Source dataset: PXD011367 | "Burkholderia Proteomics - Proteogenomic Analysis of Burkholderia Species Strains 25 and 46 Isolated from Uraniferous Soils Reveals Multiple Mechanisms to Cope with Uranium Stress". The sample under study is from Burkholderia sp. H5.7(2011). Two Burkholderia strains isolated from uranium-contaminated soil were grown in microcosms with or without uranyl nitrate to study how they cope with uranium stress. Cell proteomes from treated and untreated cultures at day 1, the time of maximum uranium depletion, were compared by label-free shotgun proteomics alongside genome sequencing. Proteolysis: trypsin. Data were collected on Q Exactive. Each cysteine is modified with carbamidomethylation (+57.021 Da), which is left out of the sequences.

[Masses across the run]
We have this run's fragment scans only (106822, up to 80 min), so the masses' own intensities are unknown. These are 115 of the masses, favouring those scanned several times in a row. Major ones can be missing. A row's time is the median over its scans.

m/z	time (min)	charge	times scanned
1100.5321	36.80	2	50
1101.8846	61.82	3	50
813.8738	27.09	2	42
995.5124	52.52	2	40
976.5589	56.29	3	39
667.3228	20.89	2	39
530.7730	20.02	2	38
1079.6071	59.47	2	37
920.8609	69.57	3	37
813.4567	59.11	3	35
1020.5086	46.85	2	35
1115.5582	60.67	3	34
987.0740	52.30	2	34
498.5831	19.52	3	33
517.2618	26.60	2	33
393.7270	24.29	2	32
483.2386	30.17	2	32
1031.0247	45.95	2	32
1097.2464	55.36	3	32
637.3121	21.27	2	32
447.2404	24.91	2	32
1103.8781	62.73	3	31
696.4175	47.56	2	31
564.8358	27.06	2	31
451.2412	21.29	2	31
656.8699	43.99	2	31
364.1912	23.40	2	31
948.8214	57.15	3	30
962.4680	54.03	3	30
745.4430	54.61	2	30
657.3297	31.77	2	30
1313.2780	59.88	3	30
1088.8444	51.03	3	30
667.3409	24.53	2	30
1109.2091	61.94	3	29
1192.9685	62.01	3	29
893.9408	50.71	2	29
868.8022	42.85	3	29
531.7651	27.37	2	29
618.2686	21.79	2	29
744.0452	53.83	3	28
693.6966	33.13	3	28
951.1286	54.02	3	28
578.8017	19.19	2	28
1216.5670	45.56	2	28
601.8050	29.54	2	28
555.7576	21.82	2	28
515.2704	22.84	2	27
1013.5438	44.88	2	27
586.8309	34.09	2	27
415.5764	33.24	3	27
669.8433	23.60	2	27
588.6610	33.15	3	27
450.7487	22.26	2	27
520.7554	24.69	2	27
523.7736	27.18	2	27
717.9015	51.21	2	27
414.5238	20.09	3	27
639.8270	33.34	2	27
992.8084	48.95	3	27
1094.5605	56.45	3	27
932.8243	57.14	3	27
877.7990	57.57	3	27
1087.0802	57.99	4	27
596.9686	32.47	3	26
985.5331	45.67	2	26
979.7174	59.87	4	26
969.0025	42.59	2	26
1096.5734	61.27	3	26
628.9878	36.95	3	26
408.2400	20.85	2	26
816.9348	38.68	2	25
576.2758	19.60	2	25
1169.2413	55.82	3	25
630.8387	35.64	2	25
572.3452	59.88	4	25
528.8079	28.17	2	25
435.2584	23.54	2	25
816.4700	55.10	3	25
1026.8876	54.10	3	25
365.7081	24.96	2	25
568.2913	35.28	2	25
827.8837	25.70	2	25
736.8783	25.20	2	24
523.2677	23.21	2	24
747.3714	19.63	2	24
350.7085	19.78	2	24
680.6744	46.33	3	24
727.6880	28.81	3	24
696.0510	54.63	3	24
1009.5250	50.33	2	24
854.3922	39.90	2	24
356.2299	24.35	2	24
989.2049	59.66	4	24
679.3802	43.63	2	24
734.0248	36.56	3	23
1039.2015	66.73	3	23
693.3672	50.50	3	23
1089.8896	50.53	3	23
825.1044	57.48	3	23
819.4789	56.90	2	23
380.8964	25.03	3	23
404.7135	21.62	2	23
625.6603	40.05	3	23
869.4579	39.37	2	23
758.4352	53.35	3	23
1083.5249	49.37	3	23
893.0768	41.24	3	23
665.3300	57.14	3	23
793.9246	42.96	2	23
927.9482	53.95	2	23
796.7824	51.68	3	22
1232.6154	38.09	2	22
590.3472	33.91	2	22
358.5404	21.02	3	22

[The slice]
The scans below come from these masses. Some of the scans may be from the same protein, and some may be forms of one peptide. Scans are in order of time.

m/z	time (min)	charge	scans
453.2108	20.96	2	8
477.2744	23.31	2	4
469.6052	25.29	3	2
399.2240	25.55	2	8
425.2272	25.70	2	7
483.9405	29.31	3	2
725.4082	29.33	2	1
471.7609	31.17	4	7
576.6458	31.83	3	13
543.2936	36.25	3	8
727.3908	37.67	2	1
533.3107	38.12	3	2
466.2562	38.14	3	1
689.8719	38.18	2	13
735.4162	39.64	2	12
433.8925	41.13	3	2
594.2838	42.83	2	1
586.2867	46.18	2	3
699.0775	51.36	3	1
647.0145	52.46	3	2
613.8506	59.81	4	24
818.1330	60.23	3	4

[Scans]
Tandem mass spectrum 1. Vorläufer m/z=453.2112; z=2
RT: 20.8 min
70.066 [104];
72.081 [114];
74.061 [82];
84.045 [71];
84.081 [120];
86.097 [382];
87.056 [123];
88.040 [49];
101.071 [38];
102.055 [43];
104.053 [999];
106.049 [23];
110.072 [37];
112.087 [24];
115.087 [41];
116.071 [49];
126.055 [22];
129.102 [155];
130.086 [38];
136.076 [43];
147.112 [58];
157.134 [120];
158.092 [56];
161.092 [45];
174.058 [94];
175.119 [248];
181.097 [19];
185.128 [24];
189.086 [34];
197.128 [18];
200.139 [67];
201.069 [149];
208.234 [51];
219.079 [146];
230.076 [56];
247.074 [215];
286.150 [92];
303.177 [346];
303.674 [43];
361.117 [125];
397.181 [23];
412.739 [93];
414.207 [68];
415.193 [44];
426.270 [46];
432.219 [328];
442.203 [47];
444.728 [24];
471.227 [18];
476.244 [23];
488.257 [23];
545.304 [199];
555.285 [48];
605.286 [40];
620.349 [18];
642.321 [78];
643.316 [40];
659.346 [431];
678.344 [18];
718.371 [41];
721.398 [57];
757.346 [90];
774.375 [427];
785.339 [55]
Hits: {"MDNIEQR": "99%"}
Protein: Acyl carrier protein (acpP, A0A081VCJ3, Burkholderia cepacia)
Labelled peaks: 84.045: Imm-E-H2O, 86.097: Imm-L/I, 87.056: Imm-N, 88.040: Imm-D, 101.071: Imm-Q, 102.055: Imm-E, 104.053: Imm-M, 112.087: Imm-R-NH3, 158.092: y1-NH3, 175.119: y1, 219.079: a2, 230.076: internal DN, 247.074: b2, 286.150: y2-NH3, 303.177: y2, 361.117: b3, 414.207: y3-H2O, 415.193: y3-NH3, 432.219: y3, 545.304: y4, 642.321: y5-NH3, 659.346: y5, 757.346: y6-NH3, 774.375: y6

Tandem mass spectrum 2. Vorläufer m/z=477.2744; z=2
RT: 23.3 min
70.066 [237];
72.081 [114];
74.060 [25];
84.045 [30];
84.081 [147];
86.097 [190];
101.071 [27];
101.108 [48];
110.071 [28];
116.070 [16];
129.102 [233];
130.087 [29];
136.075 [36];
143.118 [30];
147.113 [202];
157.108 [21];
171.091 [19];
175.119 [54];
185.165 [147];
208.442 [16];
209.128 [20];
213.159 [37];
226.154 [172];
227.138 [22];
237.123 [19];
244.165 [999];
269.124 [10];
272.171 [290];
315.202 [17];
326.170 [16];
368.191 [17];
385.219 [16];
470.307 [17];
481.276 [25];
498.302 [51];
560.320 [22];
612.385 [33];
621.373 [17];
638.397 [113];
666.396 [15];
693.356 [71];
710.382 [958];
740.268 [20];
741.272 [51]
Hits: {"REVLPDPK": "99%"}
Protein: Small ribosomal subunit protein uS7 (rpsG, A0A081V0Z0, Burkholderia cepacia)
Labelled peaks: 70.066: Imm-P, 72.081: Imm-V, 84.045: Imm-E-H2O, 84.081: Imm-K-NH3, 86.097: Imm-L/I, 101.108: Imm-K, 129.102: y1-H2O, 130.087: y1-NH3, 147.113: y1, 185.165: internal VL-CO, 213.159: internal VL, 226.154: y2-H2O, 227.138: y2-NH3, 244.165: y2, 269.124: b2-NH3, 326.170: internal LPD, 368.191: b3-NH3, 385.219: b3, 470.307: a4, 481.276: b4-NH3, 498.302: b4, 693.356: b6-NH3, 710.382: b6

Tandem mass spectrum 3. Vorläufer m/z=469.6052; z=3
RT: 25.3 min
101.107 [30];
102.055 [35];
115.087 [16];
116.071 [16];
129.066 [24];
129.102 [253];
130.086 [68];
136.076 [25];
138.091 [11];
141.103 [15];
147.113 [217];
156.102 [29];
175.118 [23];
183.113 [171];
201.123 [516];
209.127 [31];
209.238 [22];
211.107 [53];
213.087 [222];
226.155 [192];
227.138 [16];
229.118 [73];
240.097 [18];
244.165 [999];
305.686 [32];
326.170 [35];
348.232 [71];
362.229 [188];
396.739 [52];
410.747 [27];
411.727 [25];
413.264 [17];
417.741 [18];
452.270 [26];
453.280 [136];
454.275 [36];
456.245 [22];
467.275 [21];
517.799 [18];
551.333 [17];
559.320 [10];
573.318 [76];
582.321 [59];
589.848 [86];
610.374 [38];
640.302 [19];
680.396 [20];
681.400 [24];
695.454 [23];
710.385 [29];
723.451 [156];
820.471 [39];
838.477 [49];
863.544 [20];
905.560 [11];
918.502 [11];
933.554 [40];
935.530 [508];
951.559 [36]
Against scan 2, the neutral mass is about 453.26 Da heavier. Recurring here: that scan's y1 and y2. Shifted by that mass: that scan's b3 to 838.477 (b7 here), b4 to 951.559 (b8 here).
Hits: {"EVPKREVLPDPK": "99%"}
Protein: Small ribosomal subunit protein uS7 (rpsG, A0A081V0Z0, Burkholderia cepacia)
Labelled peaks: 101.107: Imm-K, 102.055: a1, 129.102: y1-H2O, 130.086: y1-NH3, 147.113: y1, 201.123: a2, 211.107: b2-H2O, 213.087: internal PD, 226.155: y2-H2O, 227.138: y2-NH3, 229.118: b2, 244.165: y2, 305.686: b5++, 326.170: b3, 456.245: y4, 467.275: b8-H2O++, 573.318: b10-H2O++, 582.321: b10++, 589.848: y10++, 723.451: internal PKREVL, 820.471: b7-H2O, 838.477: b7, 933.554: b8-H2O, 935.530: y8-H2O, 951.559: b8

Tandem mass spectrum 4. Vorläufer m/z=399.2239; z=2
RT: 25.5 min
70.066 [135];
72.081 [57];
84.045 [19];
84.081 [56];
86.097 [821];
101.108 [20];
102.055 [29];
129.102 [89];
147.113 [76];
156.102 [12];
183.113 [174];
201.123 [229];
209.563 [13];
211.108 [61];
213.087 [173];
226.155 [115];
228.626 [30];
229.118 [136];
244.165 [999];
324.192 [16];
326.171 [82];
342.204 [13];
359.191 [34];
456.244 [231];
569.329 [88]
Against scan 2, the neutral mass is about 156.10 Da lighter. The peaks in common include scan 2's y1 and y2. Shifted by that mass: scan 2's b3 to 229.118 (b2 here), b4 to 342.204 (b3 here).
Hits: {"EVLPDPK": "99%"}
Protein: Small ribosomal subunit protein uS7 (rpsG, A0A081V0Z0, Burkholderia cepacia)
Labelled peaks: 70.066: Imm-P, 72.081: Imm-V, 84.045: Imm-E-H2O, 84.081: Imm-K-NH3, 86.097: Imm-L/I, 101.108: Imm-K, 102.055: a1, 129.102: y1-H2O, 147.113: y1, 201.123: a2, 211.108: b2-H2O, 213.087: internal PD, 226.155: y2-H2O, 228.626: y4++, 229.118: b2, 244.165: y2, 324.192: b3-H2O, 326.171: internal LPD, 342.204: b3, 359.191: y3, 456.244: y4, 569.329: y5

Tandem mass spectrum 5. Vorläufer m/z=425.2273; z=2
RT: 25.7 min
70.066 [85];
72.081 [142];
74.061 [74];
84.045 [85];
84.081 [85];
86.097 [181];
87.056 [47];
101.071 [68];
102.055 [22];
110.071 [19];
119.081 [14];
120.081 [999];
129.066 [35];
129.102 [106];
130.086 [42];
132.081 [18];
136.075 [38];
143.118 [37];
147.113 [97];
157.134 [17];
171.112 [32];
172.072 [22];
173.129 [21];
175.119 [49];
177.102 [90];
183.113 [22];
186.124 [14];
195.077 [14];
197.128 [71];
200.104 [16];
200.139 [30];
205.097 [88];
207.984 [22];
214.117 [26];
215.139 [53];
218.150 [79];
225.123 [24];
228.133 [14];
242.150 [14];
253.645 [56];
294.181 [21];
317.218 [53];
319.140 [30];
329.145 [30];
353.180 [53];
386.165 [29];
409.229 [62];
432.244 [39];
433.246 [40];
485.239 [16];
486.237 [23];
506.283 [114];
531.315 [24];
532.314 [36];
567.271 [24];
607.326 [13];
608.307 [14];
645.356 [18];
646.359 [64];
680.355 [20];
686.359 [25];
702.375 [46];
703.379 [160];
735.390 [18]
Hits: {"FGNVDVAK": "99%"}
Protein: Small ribosomal subunit protein uS7 (rpsG, A0A081V0Z0, Burkholderia cepacia)
Labelled peaks: 72.081: Imm-V, 84.081: Imm-K-NH3, 87.056: Imm-N, 120.081: Imm-F, 129.102: y1-H2O, 130.086: y1-NH3, 143.118: internal VA-CO, 147.113: y1, 171.112: internal VA, 172.072: internal GN, 177.102: a2, 186.124: internal NV-CO, 200.139: y2-H2O, 205.097: b2, 214.117: internal NV, 218.150: y2, 317.218: y3, 319.140: b3, 329.145: internal NVD, 386.165: internal GNVD, 432.244: y4, 531.315: y5, 645.356: y6, 702.375: y7
Likely co-fragmented peptide: ELQVAGATPPHR/3 at m/z 425.90, with 175.119: y1, 409.229: y3, 506.283: y4, 607.326: y5, 735.390: y7

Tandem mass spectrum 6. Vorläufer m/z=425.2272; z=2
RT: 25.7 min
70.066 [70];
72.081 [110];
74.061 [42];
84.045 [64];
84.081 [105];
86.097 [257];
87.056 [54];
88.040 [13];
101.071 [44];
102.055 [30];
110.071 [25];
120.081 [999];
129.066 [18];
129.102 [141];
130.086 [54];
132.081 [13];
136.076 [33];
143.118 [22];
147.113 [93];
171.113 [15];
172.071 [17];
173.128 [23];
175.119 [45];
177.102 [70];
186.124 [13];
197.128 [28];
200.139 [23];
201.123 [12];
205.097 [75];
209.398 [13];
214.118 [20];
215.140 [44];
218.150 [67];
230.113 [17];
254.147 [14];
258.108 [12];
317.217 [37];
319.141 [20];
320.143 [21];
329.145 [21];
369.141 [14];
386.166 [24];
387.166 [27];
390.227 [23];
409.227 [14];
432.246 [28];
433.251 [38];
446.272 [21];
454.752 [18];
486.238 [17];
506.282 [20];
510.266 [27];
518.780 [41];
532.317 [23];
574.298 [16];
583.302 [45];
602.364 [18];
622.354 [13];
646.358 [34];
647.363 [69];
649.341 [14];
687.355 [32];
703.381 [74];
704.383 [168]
Same precursor as scan 5 and at about the same time. Shared peaks include scan 5's b2, b3, y1, y2, y3 and y4.
Hits: {"FGNVDVAK": "99%"}
Protein: Small ribosomal subunit protein uS7 (rpsG, A0A081V0Z0, Burkholderia cepacia)
Labelled peaks: 72.081: Imm-V, 84.081: Imm-K-NH3, 87.056: Imm-N, 88.040: Imm-D, 120.081: Imm-F, 129.102: y1-H2O, 130.086: y1-NH3, 143.118: internal VA-CO, 147.113: y1, 171.113: internal VA, 172.071: internal GN, 177.102: a2, 186.124: internal NV-CO, 200.139: y2-H2O, 201.123: y2-NH3, 205.097: b2, 214.118: internal NV, 218.150: y2, 317.217: y3, 319.141: b3, 329.145: internal NVD, 386.166: internal GNVD, 432.246: y4

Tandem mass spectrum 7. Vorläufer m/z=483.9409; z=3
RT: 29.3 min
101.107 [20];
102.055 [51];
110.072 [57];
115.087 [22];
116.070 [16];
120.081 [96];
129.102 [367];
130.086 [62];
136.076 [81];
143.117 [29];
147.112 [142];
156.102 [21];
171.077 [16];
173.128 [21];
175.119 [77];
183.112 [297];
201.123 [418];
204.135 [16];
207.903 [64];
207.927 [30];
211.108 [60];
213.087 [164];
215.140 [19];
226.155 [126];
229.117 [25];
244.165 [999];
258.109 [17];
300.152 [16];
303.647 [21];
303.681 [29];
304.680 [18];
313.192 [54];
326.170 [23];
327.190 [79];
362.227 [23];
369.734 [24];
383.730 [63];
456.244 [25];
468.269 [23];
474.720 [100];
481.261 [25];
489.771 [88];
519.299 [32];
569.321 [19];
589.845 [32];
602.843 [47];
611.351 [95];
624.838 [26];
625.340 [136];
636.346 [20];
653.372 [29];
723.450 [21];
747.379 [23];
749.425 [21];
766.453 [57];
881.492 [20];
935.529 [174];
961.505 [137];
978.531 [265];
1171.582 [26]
Relative to scan 3, this peptide measures about 43.01 Da heavier. The peaks in common include scan 3's b2, b3, y1, y2 and y4. Moved by the same mass, divided by the ion's charge: scan 3's b5++ to 327.190, b7 to 881.492, y10++ to 611.351.
Hits: {"EVPK[Carbamyl]REVLPDPK": "85%"}
Protein: Small ribosomal subunit protein uS7 (rpsG, A0A081V0Z0, Burkholderia cepacia)
Labelled peaks: 101.107: Imm-K, 102.055: a1, 129.102: y1-H2O, 130.086: y1-NH3, 147.112: y1, 201.123: a2, 211.108: b2-H2O, 213.087: internal PD, 226.155: y2-H2O, 229.117: b2, 244.165: y2, 326.170: b3, 327.190: b5++, 456.244: y4, 468.269: y8-H2O++, 602.843: y10-NH3++, 611.351: y10++, 636.346: b5-NH3, 653.372: b5, 766.453: internal PK[Carbamyl]REVL, 881.492: b7, 935.529: y8-H2O

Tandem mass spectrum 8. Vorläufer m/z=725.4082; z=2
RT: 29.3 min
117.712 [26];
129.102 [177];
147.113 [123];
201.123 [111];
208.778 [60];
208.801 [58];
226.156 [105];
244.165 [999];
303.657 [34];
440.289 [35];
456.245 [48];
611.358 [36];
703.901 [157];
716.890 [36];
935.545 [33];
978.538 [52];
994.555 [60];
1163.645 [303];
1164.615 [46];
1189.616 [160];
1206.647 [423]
Hits: {"EVPK[Carbamyl]REVLPDPK": "35%"}
Protein: Small ribosomal subunit protein uS7 (rpsG, A0A081V0Z0, Burkholderia cepacia), if the peptide is right
Labelled peaks: 129.102: y1-H2O, 147.113: y1, 201.123: a2, 226.156: y2-H2O, 244.165: y2, 456.245: y4, 716.890: precursor-NH3++, 1189.616: b10-NH3, 1206.647: b10

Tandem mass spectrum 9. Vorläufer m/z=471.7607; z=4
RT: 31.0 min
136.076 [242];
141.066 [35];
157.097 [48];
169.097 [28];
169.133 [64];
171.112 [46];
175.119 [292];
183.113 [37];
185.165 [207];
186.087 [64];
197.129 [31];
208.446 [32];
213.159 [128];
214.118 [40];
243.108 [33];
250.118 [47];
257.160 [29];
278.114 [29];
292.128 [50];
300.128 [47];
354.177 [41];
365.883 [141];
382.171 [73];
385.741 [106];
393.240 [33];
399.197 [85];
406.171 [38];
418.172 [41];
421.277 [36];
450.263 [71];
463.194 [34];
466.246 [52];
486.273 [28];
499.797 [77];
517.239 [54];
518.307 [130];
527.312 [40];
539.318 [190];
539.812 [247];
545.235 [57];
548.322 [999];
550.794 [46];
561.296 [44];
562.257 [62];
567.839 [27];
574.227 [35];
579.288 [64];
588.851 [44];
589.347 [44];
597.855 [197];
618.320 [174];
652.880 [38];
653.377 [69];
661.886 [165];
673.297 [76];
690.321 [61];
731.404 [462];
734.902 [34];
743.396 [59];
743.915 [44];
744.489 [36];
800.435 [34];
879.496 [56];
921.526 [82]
Hits: {"VGGANYQVPVEVRPSRR": "99%"}
Protein: Small ribosomal subunit protein uS7 (rpsG, A0A081V0Z0, Burkholderia cepacia)
Labelled peaks: 136.076: Imm-Y, 157.097: b2, 169.133: internal VP-CO, 175.119: y1, 186.087: internal AN, 197.129: internal VP, 214.118: b3, 243.108: internal GAN, 250.118: internal NY-CO, 278.114: internal NY, 292.128: internal YQ, 300.128: internal GGAN, 365.883: y9+++, 382.171: b5-NH3, 385.741: y6++, 399.197: b5, 406.171: internal NYQ, 450.263: y7++, 499.797: y8++, 539.318: y9-H2O++, 539.812: y9-NH3++, 545.235: b6-NH3, 548.322: y9++, 562.257: b6, 588.851: y10-H2O++, 589.347: y10-NH3++, 597.855: y10++, 652.880: y11-H2O++, 653.377: y11-NH3++, 661.886: y11++, 673.297: b7-NH3, 690.321: b7, 734.902: y12-NH3++, 800.435: y13++

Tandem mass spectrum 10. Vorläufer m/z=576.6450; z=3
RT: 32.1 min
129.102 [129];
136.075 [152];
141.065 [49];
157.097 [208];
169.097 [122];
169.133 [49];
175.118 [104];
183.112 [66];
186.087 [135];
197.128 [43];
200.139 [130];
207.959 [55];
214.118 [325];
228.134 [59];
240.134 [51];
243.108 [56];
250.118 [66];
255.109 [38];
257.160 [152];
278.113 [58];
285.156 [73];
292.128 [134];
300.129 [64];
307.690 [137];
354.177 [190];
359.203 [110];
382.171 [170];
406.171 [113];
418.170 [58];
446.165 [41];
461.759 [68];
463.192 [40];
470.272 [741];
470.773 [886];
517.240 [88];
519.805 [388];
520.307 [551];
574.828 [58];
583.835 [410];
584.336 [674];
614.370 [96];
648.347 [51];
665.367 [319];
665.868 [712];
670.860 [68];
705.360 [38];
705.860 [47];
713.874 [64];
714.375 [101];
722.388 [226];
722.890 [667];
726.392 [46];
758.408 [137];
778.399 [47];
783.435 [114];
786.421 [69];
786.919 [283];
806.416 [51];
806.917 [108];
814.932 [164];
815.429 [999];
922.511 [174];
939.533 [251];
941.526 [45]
Relative to scan 9, the neutral mass is about 156.10 Da lighter. Shared peaks include that scan's b2, b3 and y1. Moved by the same mass, divided by the ion's charge: scan 9's y6++ to 307.690 (y5++ here), y9++ to 470.272 (y8++ here), y10++ to 519.805 (y9++ here), y11++ to 583.835 (y10++ here), y13++ to 722.388 (y12++ here).
Hits: {"VGGANYQVPVEVRPSR": "99%"}
Protein: Small ribosomal subunit protein uS7 (rpsG, A0A081V0Z0, Burkholderia cepacia)
Labelled peaks: 129.102: a2, 136.075: Imm-Y, 157.097: b2, 175.118: y1, 186.087: internal GGA, 214.118: b3, 243.108: internal GAN, 257.160: a4, 285.156: b4, 300.129: internal GGAN, 307.690: y5++, 359.203: y3, 382.171: b5-NH3, 406.171: internal NYQ, 461.759: y8-NH3++, 470.272: y8++, 470.773: y8++ isotope, 519.805: y9++, 574.828: y10-H2O++, 583.835: y10++, 614.370: y5, 665.367: y11++, 713.874: y12-NH3++, 714.375: y12-NH3++ isotope, 722.388: y12++, 726.392: y6-NH3, 786.421: y14++, 806.416: y15-NH3++, 814.932: y15++, 922.511: y8-NH3, 939.533: y8

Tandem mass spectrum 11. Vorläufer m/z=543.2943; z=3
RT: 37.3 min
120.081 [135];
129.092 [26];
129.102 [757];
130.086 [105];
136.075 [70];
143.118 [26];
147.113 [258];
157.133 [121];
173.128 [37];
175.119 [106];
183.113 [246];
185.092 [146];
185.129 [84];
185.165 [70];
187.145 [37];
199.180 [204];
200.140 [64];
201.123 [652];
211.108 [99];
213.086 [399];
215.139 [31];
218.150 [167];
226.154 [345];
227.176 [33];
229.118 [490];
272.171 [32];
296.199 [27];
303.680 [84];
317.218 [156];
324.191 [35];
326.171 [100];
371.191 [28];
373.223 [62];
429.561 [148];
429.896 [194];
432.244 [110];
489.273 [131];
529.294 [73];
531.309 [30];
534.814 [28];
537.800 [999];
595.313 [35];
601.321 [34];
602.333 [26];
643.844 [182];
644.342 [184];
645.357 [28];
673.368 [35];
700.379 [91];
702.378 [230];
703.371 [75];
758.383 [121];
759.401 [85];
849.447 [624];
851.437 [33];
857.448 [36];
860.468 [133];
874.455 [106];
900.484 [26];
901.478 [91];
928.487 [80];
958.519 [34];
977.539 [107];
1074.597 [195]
Against scan 5, this peptide measures about 778.42 Da heavier. The peaks in common include scan 5's y1, y2, y3, y4, y5, y6 and y7.
Hits: {"EVLPDPKFGNVDVAK": "99%"}
Protein: Small ribosomal subunit protein uS7 (rpsG, A0A081V0Z0, Burkholderia cepacia)
Labelled peaks: 120.081: Imm-F, 129.102: y1-H2O, 130.086: y1-NH3, 147.113: y1, 185.092: internal PD-CO, 200.140: y2-H2O, 201.123: a2, 211.108: b2-H2O, 213.086: internal PD, 218.150: y2, 226.154: internal PK, 229.118: b2, 317.218: y3, 324.191: b3-H2O, 326.171: internal LPD, 373.223: internal PKF, 429.561: y12+++, 429.896: y12+++ isotope, 432.244: y4, 489.273: y9++, 529.294: y10-NH3++, 531.309: y5, 537.800: y10++, 595.313: y11++, 643.844: y12++, 644.342: y12++ isotope, 645.357: y6, 700.379: y13++, 702.378: y7, 849.447: y8, 977.539: y9, 1074.597: y10

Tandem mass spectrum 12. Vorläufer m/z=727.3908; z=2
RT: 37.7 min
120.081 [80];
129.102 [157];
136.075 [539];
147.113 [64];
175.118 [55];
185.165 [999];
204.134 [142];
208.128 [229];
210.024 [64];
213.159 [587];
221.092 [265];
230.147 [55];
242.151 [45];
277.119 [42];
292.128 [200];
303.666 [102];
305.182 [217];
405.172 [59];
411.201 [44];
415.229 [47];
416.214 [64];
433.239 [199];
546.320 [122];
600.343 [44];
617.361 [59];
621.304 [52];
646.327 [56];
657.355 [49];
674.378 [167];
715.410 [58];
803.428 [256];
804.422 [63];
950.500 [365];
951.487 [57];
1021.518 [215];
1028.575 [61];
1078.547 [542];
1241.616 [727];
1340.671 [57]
Hits: unassigned

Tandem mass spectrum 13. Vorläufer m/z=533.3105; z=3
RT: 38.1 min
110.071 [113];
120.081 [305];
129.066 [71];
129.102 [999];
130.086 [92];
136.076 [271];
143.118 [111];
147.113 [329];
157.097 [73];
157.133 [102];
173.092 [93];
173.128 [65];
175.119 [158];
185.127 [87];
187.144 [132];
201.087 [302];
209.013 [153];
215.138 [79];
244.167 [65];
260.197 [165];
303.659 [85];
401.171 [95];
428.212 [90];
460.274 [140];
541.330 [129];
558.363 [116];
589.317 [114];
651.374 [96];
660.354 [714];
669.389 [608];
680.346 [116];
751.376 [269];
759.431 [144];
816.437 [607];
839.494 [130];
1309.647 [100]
Hits: {"KIVAEQLGVAEAEIK": "99%"}
Protein: Acyl carrier protein (acpP, A0A081VCJ3, Burkholderia cepacia)
Labelled peaks: 129.102: y1-H2O, 130.086: y1-NH3, 147.113: y1, 157.097: internal GV, 173.092: internal AE-CO, 201.087: internal AE, 260.197: y2, 428.212: internal VAEQ, 460.274: y4, 541.330: b5, 589.317: y5, 651.374: b6-H2O, 660.354: y6, 669.389: b6, 759.431: y7, 816.437: y8, 839.494: b8

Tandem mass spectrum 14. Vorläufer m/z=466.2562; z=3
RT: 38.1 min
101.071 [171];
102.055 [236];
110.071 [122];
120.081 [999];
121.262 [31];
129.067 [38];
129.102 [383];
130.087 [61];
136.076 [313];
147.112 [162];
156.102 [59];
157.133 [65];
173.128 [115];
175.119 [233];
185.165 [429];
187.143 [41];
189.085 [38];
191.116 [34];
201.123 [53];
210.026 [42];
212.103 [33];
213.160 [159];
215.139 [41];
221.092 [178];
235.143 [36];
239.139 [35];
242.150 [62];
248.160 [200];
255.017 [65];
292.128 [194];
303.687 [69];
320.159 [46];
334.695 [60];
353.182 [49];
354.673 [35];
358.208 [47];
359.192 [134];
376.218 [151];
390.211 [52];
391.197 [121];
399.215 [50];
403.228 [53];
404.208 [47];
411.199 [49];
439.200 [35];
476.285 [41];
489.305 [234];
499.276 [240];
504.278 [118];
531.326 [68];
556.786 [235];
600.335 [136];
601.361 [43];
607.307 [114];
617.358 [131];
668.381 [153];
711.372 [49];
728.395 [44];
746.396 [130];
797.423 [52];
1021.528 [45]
Hits: {"IVYGAFEQIQTK": "99%"}
Protein: Small ribosomal subunit protein uS7 (rpsG, A0A081V0Z0, Burkholderia cepacia)
Labelled peaks: 101.071: Imm-Q, 102.055: Imm-E, 120.081: Imm-F, 129.067: internal GA, 129.102: y1-H2O, 130.087: y1-NH3, 136.076: Imm-Y, 147.112: y1, 185.165: a2, 213.160: b2, 221.092: internal YG, 242.150: internal QI, 248.160: y2, 292.128: internal YGA, 320.159: internal VYG, 358.208: b3-H2O, 359.192: y3-NH3, 376.218: b3, 391.197: internal VYGA, 476.285: a5, 489.305: y4, 504.278: b5, 600.335: y5-NH3, 617.358: y5, 728.395: y6-H2O, 746.396: y6, 1021.528: b9

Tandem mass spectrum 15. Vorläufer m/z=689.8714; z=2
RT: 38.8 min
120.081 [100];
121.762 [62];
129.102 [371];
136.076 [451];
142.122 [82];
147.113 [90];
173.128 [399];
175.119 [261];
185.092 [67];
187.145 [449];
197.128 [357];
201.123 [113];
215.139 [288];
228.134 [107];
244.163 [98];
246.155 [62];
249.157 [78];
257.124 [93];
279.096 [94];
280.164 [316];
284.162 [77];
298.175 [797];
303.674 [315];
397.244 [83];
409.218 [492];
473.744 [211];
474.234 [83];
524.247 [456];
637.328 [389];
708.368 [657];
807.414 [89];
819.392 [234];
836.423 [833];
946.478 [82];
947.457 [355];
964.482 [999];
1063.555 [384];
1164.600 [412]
Hits: {"ITTVQQAIDYAR": "99%"}
Protein: Acyl carrier protein (acpP, A0A081VCJ3, Burkholderia cepacia)
Labelled peaks: 136.076: Imm-Y, 173.128: internal TV-CO, 175.119: y1, 187.145: a2, 197.128: b2-H2O, 201.123: internal TV, 215.139: b2, 228.134: internal VQ, 246.155: y2, 257.124: internal QQ, 279.096: internal DY, 298.175: b3-H2O, 397.244: b4-H2O, 409.218: y3, 473.744: y8-H2O++, 474.234: y8-NH3++, 524.247: y4, 637.328: y5, 708.368: y6, 819.392: y7-NH3, 836.423: y7, 946.478: y8-H2O, 947.457: y8-NH3, 964.482: y8, 1063.555: y9, 1164.600: y10

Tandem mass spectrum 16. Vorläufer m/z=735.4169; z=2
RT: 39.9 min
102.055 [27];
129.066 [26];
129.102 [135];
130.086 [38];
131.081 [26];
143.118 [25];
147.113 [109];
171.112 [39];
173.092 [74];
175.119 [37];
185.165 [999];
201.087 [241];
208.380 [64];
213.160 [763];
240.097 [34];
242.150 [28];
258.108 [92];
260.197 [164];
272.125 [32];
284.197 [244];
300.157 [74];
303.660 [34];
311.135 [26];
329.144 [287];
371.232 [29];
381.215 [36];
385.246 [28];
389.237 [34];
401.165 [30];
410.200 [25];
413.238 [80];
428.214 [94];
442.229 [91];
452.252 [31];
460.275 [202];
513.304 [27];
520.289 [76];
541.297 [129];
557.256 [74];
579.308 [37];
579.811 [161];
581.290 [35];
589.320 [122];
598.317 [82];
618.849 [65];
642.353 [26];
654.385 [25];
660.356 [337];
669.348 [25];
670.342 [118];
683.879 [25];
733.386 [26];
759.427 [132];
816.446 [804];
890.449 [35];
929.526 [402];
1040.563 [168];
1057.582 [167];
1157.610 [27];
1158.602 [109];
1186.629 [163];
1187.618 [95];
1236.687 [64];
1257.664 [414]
Compared with scan 13, the neutral mass is about 128.09 Da lighter. Shared peaks include scan 13's y1, y2, y4, y5, y6, y7 and y8. Shifted by that mass: that scan's b5 to 413.238 (b4 here), b6 to 541.297 (b5 here).
Hits: {"IVAEQLGVAEAEIK": "99%"}
Protein: Acyl carrier protein (acpP, A0A081VCJ3, Burkholderia cepacia)
Labelled peaks: 102.055: Imm-E, 129.102: y1-H2O, 130.086: y1-NH3, 143.118: internal VA-CO, 147.113: y1, 171.112: internal VA, 173.092: internal AE-CO, 185.165: a2, 201.087: internal AE, 213.160: b2, 240.097: internal EQ-H2O, 242.150: internal QL, 258.108: internal EQ, 260.197: y2, 272.125: internal AEA, 284.197: b3, 300.157: internal VAE, 311.135: internal AEQ-H2O, 329.144: internal AEQ, 371.232: y3-H2O, 385.246: a4, 389.237: y3, 401.165: internal AEAE, 413.238: b4, 428.214: internal VAEQ, 442.229: internal AEQL, 460.275: y4, 513.304: a5, 520.289: y10-H2O++, 541.297: b5, 589.320: y5, 654.385: b6, 660.356: y6, 759.427: y7, 816.446: y8, 929.526: y9, 1040.563: y10-NH3, 1057.582: y10, 1186.629: y11, 1257.664: y12

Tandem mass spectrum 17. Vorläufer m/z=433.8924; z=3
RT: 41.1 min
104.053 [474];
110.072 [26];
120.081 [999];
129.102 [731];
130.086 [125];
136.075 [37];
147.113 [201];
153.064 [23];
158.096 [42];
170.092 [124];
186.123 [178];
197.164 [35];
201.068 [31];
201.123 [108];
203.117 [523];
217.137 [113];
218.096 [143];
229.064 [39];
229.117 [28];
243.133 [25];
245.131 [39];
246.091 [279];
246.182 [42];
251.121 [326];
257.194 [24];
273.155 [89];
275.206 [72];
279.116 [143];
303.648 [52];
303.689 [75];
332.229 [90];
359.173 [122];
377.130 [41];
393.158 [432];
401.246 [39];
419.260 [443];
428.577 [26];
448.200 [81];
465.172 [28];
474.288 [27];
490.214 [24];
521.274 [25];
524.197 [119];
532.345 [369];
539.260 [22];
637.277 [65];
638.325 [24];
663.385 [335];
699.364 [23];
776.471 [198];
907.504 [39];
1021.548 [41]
Hits: {"FMNMLMLSGKK": "99%"}
Protein: Small ribosomal subunit protein uS7 (rpsG, A0A081V0Z0, Burkholderia cepacia)
Labelled peaks: 104.053: Imm-M, 120.081: Imm-F, 129.102: y1-H2O, 130.086: y1-NH3, 147.113: y1, 186.123: internal GK, 201.123: internal LS, 217.137: internal ML-CO, 218.096: internal MN-CO, 245.131: internal ML, 246.091: internal MN, 251.121: a2, 257.194: y2-H2O, 273.155: internal SGK, 275.206: y2, 279.116: b2, 332.229: y3, 359.173: internal NML, 377.130: internal MNM, 393.158: b3, 401.246: y4-H2O, 419.260: y4, 490.214: internal MNML, 524.197: b4, 532.345: y5, 637.277: b5, 663.385: y6, 776.471: y7, 907.504: y8, 1021.548: y9

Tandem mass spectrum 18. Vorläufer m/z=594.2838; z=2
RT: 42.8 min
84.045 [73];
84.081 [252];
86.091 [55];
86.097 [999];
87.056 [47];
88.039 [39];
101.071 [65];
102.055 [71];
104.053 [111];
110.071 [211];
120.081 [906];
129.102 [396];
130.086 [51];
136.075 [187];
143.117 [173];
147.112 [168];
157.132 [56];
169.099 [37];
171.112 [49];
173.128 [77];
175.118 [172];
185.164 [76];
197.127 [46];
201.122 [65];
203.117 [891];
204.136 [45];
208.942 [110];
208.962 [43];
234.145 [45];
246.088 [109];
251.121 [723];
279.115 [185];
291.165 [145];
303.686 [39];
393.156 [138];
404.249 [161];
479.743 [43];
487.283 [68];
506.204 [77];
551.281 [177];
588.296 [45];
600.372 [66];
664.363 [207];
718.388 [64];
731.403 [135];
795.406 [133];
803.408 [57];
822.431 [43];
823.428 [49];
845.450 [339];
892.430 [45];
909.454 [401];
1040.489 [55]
Relative to scan 17, this peptide measures about 112.10 Da lighter. Recurring here: that scan's b2, b3 and y1. Shifted by that mass: scan 17's y6 to 551.281 (y5 here), y7 to 664.363 (y6 here), y8 to 795.406 (y7 here), y9 to 909.454 (y8 here).
Hits: {"FMNMLM[Oxidation]LSGK": "99%"}
Protein: Small ribosomal subunit protein uS7 (rpsG, A0A081V0Z0, Burkholderia cepacia)
Labelled peaks: 84.081: Imm-K-NH3, 86.097: Imm-L/I, 87.056: Imm-N, 104.053: Imm-M, 120.081: Imm-F, 129.102: y1-H2O, 130.086: y1-NH3, 147.112: y1, 173.128: internal LS-CO, 201.122: internal LS, 204.136: y2, 246.088: internal MN, 251.121: a2, 279.115: b2, 291.165: y3, 393.156: b3, 404.249: y4, 487.283: y5-CH4SO, 506.204: internal NMLM[Oxidation], 551.281: y5, 600.372: y6-CH4SO, 664.363: y6, 795.406: y7, 845.450: y8-CH4SO, 892.430: y8-NH3, 909.454: y8, 1040.489: y9

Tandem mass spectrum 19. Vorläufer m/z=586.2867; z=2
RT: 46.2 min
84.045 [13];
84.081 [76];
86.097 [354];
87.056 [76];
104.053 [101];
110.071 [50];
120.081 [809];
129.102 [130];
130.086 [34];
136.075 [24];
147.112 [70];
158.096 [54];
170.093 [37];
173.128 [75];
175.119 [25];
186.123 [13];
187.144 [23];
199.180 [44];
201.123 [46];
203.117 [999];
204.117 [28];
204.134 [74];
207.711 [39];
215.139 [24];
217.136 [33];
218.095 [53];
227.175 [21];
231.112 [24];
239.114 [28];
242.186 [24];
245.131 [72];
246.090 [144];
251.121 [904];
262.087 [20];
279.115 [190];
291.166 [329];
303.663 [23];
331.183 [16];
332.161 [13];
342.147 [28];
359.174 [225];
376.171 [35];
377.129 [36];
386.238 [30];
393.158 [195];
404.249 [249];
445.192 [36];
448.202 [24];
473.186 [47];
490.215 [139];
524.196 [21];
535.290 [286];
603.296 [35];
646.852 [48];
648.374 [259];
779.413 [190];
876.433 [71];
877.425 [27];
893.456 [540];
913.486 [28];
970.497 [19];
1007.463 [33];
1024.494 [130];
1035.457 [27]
Against scan 18, the neutral mass is about 15.99 Da lighter. Shared peaks include scan 18's b2, b3, y1, y2, y3 and y4. Moved by the same mass: scan 18's y5 to 535.290, y6 to 648.374, y7 to 779.413, y8 to 893.456, y9 to 1024.494.
Hits: {"FMNMLMLSGK": "99%"}
Protein: Small ribosomal subunit protein uS7 (rpsG, A0A081V0Z0, Burkholderia cepacia)
Labelled peaks: 84.081: Imm-K-NH3, 86.097: Imm-L/I, 87.056: Imm-N, 104.053: Imm-M, 120.081: Imm-F, 129.102: y1-H2O, 130.086: y1-NH3, 147.112: y1, 173.128: internal LS-CO, 186.123: y2-H2O, 201.123: internal LS, 204.134: y2, 217.136: internal ML-CO, 218.095: internal MN-CO, 245.131: internal ML, 246.090: internal MN, 251.121: a2, 279.115: b2, 291.166: y3, 332.161: internal MLS, 359.174: internal NML, 376.171: internal MLM, 377.129: internal MNM, 386.238: y4-H2O, 393.158: b3, 404.249: y4, 490.215: internal MNML, 524.196: b4, 535.290: y5, 648.374: y6, 779.413: y7, 876.433: y8-NH3, 893.456: y8, 1024.494: y9

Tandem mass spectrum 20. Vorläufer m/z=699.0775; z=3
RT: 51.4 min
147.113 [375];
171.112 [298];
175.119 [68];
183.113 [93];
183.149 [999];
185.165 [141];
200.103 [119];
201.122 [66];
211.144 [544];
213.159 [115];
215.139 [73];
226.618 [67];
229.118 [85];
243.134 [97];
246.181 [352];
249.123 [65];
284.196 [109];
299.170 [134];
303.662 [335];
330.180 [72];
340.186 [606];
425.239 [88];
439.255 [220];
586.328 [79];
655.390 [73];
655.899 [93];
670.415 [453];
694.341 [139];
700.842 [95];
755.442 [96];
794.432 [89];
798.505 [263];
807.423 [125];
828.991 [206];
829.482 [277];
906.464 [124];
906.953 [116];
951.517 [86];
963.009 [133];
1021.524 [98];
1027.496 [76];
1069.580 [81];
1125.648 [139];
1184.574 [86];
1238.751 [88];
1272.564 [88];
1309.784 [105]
Hits: {"PLEVFTVALNNVKPVVEVK": "99%"}
Protein: Small ribosomal subunit protein uS7 (rpsG, A0A081V0Z0, Burkholderia cepacia)
Labelled peaks: 147.113: y1, 171.112: internal VA, 183.113: internal TV-H2O, 183.149: a2, 201.122: internal TV, 211.144: b2, 215.139: internal LE-CO, 229.118: internal EV, 243.134: internal LE, 246.181: y2, 249.123: internal FT, 284.196: internal VAL, 299.170: internal ALN, 340.186: b3, 425.239: internal PVVE, 439.255: b4, 586.328: b5, 655.390: y12++, 670.415: y6, 755.442: y14++, 798.505: y7, 828.991: y15++, 1125.648: y10, 1238.751: y11, 1309.784: y12

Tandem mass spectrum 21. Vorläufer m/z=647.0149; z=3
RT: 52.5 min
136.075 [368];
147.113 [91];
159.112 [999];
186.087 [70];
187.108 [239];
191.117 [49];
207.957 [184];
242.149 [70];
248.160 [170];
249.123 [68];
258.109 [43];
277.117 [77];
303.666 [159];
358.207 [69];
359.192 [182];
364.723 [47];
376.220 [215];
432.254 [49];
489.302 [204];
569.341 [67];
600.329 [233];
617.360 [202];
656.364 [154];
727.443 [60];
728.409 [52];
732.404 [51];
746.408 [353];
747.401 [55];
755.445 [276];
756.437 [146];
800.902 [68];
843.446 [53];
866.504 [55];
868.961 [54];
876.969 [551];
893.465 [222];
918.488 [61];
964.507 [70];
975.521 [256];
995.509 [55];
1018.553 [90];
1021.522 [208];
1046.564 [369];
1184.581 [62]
Compared with scan 14, the neutral mass is about 542.28 Da heavier. The peaks in common include scan 14's y1, y2, y4, y5 and y6. Shifted by that mass: that scan's b2 to 755.445 (b7 here), b3 to 918.488 (b8 here), b5 to 1046.564 (b10 here).
Hits: {"SVAERIVYGAFEQIQTK": "99%"}
Protein: Small ribosomal subunit protein uS7 (rpsG, A0A081V0Z0, Burkholderia cepacia)
Labelled peaks: 136.075: Imm-Y, 147.113: y1, 159.112: a2, 187.108: b2, 242.149: internal QI, 248.160: y2, 249.123: internal FE-CO, 258.109: internal EQ, 277.117: internal FE, 358.207: y3-H2O, 359.192: y3-NH3, 376.220: y3, 489.302: y4, 600.329: y5-NH3, 617.360: y5, 656.364: b6, 727.443: a7, 746.408: y6, 755.445: b7, 876.969: y15++, 893.465: y7, 918.488: b8, 964.507: y8, 975.521: b9, 1021.522: y9, 1046.564: b10, 1184.581: y10

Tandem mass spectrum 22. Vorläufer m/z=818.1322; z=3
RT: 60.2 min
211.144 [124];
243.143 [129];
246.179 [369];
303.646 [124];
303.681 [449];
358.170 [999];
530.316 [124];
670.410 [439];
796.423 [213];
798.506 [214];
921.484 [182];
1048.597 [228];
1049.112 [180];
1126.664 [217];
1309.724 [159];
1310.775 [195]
Compared with scan 20, the neutral mass is about 357.16 Da heavier. The peaks in common include scan 20's y2, y6 and y7. Moved by the same mass: scan 20's b4 to 796.423 (b8 here).
Hits: {"GGKDPLEVFTVALNNVKPVVEVK": "90%"}
Protein: Small ribosomal subunit protein uS7 (rpsG, A0A081V0Z0, Burkholderia cepacia)
Labelled peaks: 211.144: internal PL, 243.143: b3, 246.179: y2, 358.170: b4, 670.410: y6, 796.423: b8, 798.506: y7, 1309.724: b13-H2O

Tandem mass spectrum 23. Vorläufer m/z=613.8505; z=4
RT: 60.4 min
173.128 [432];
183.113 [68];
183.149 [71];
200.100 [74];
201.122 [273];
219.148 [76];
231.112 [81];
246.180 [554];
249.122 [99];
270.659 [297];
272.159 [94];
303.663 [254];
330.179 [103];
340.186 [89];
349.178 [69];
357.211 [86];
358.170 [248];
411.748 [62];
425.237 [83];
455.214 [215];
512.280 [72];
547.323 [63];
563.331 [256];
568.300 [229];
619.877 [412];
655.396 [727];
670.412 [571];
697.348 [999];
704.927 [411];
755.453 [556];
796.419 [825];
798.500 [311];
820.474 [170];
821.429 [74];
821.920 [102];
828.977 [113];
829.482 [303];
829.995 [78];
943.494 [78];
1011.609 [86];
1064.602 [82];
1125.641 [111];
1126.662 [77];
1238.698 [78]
The same neutral mass as scan 22, in a different charge state and at about the same time. The peaks in common include scan 22's b4, b8, y2, y6 and y7.
Hits: {"GGKDPLEVFTVALNNVKPVVEVK": "99%"}
Protein: Small ribosomal subunit protein uS7 (rpsG, A0A081V0Z0, Burkholderia cepacia)
Labelled peaks: 173.128: internal TV-CO, 183.113: internal TV-H2O, 201.122: internal TV, 231.112: internal FT-H2O, 246.180: y2, 249.122: internal FT, 272.159: internal TVA, 340.186: internal PLE, 349.178: b7++, 357.211: y3-H2O, 358.170: b4, 425.237: internal PVVE, 455.214: internal DPLE, 563.331: y10++, 568.300: b6, 619.877: y11++, 655.396: y12++, 670.412: y6, 697.348: b7, 704.927: y13++, 755.453: y14++, 796.419: b8, 798.500: y7, 820.474: y15-NH3++, 828.977: y15++, 943.494: b9, 1011.609: y9, 1125.641: y10

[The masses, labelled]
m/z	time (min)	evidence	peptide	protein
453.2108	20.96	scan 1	MDNIEQR	acpP
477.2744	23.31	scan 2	REVLPDPK	rpsG
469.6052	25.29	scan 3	EVPKREVLPDPK	rpsG
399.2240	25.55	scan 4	EVLPDPK	rpsG
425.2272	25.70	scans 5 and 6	FGNVDVAK	rpsG
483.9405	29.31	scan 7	EVPK[Carbamyl]REVLPDPK	rpsG
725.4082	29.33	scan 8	EVPK[Carbamyl]REVLPDPK (only a guess)	rpsG, if the peptide is right
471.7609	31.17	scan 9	VGGANYQVPVEVRPSRR	rpsG
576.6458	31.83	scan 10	VGGANYQVPVEVRPSR	rpsG
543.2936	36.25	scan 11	EVLPDPKFGNVDVAK	rpsG
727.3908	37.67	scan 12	unlabelled	-
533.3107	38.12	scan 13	KIVAEQLGVAEAEIK	acpP
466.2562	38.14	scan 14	IVYGAFEQIQTK	rpsG
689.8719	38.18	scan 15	ITTVQQAIDYAR	acpP
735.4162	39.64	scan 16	IVAEQLGVAEAEIK	acpP
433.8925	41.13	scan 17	FMNMLMLSGKK	rpsG
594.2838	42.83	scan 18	FMNMLM[Oxidation]LSGK	rpsG
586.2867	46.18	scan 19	FMNMLMLSGK	rpsG
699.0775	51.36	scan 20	PLEVFTVALNNVKPVVEVK	rpsG
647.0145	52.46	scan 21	SVAERIVYGAFEQIQTK	rpsG
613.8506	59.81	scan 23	GGKDPLEVFTVALNNVKPVVEVK	rpsG
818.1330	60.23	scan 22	GGKDPLEVFTVALNNVKPVVEVK	rpsG

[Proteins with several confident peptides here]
- Scans 1, 13, 15 and 16: 4 peptides of Acyl carrier protein (acpP, A0A081VCJ3, Burkholderia cepacia). These scans cover residues 1-7, 10-24 and 63-74 of its 79 residues.
- Scans 2, 3, 4, 5, 6, 7, 9, 10, 11, 14, 17, 18, 19, 20, 21, 22 and 23: 13 peptides of Small ribosomal subunit protein uS7 (rpsG, A0A081V0Z0, Burkholderia cepacia). These scans cover residues 6-76 and 80-96 of its 156 residues. Scan 8 may belong here too.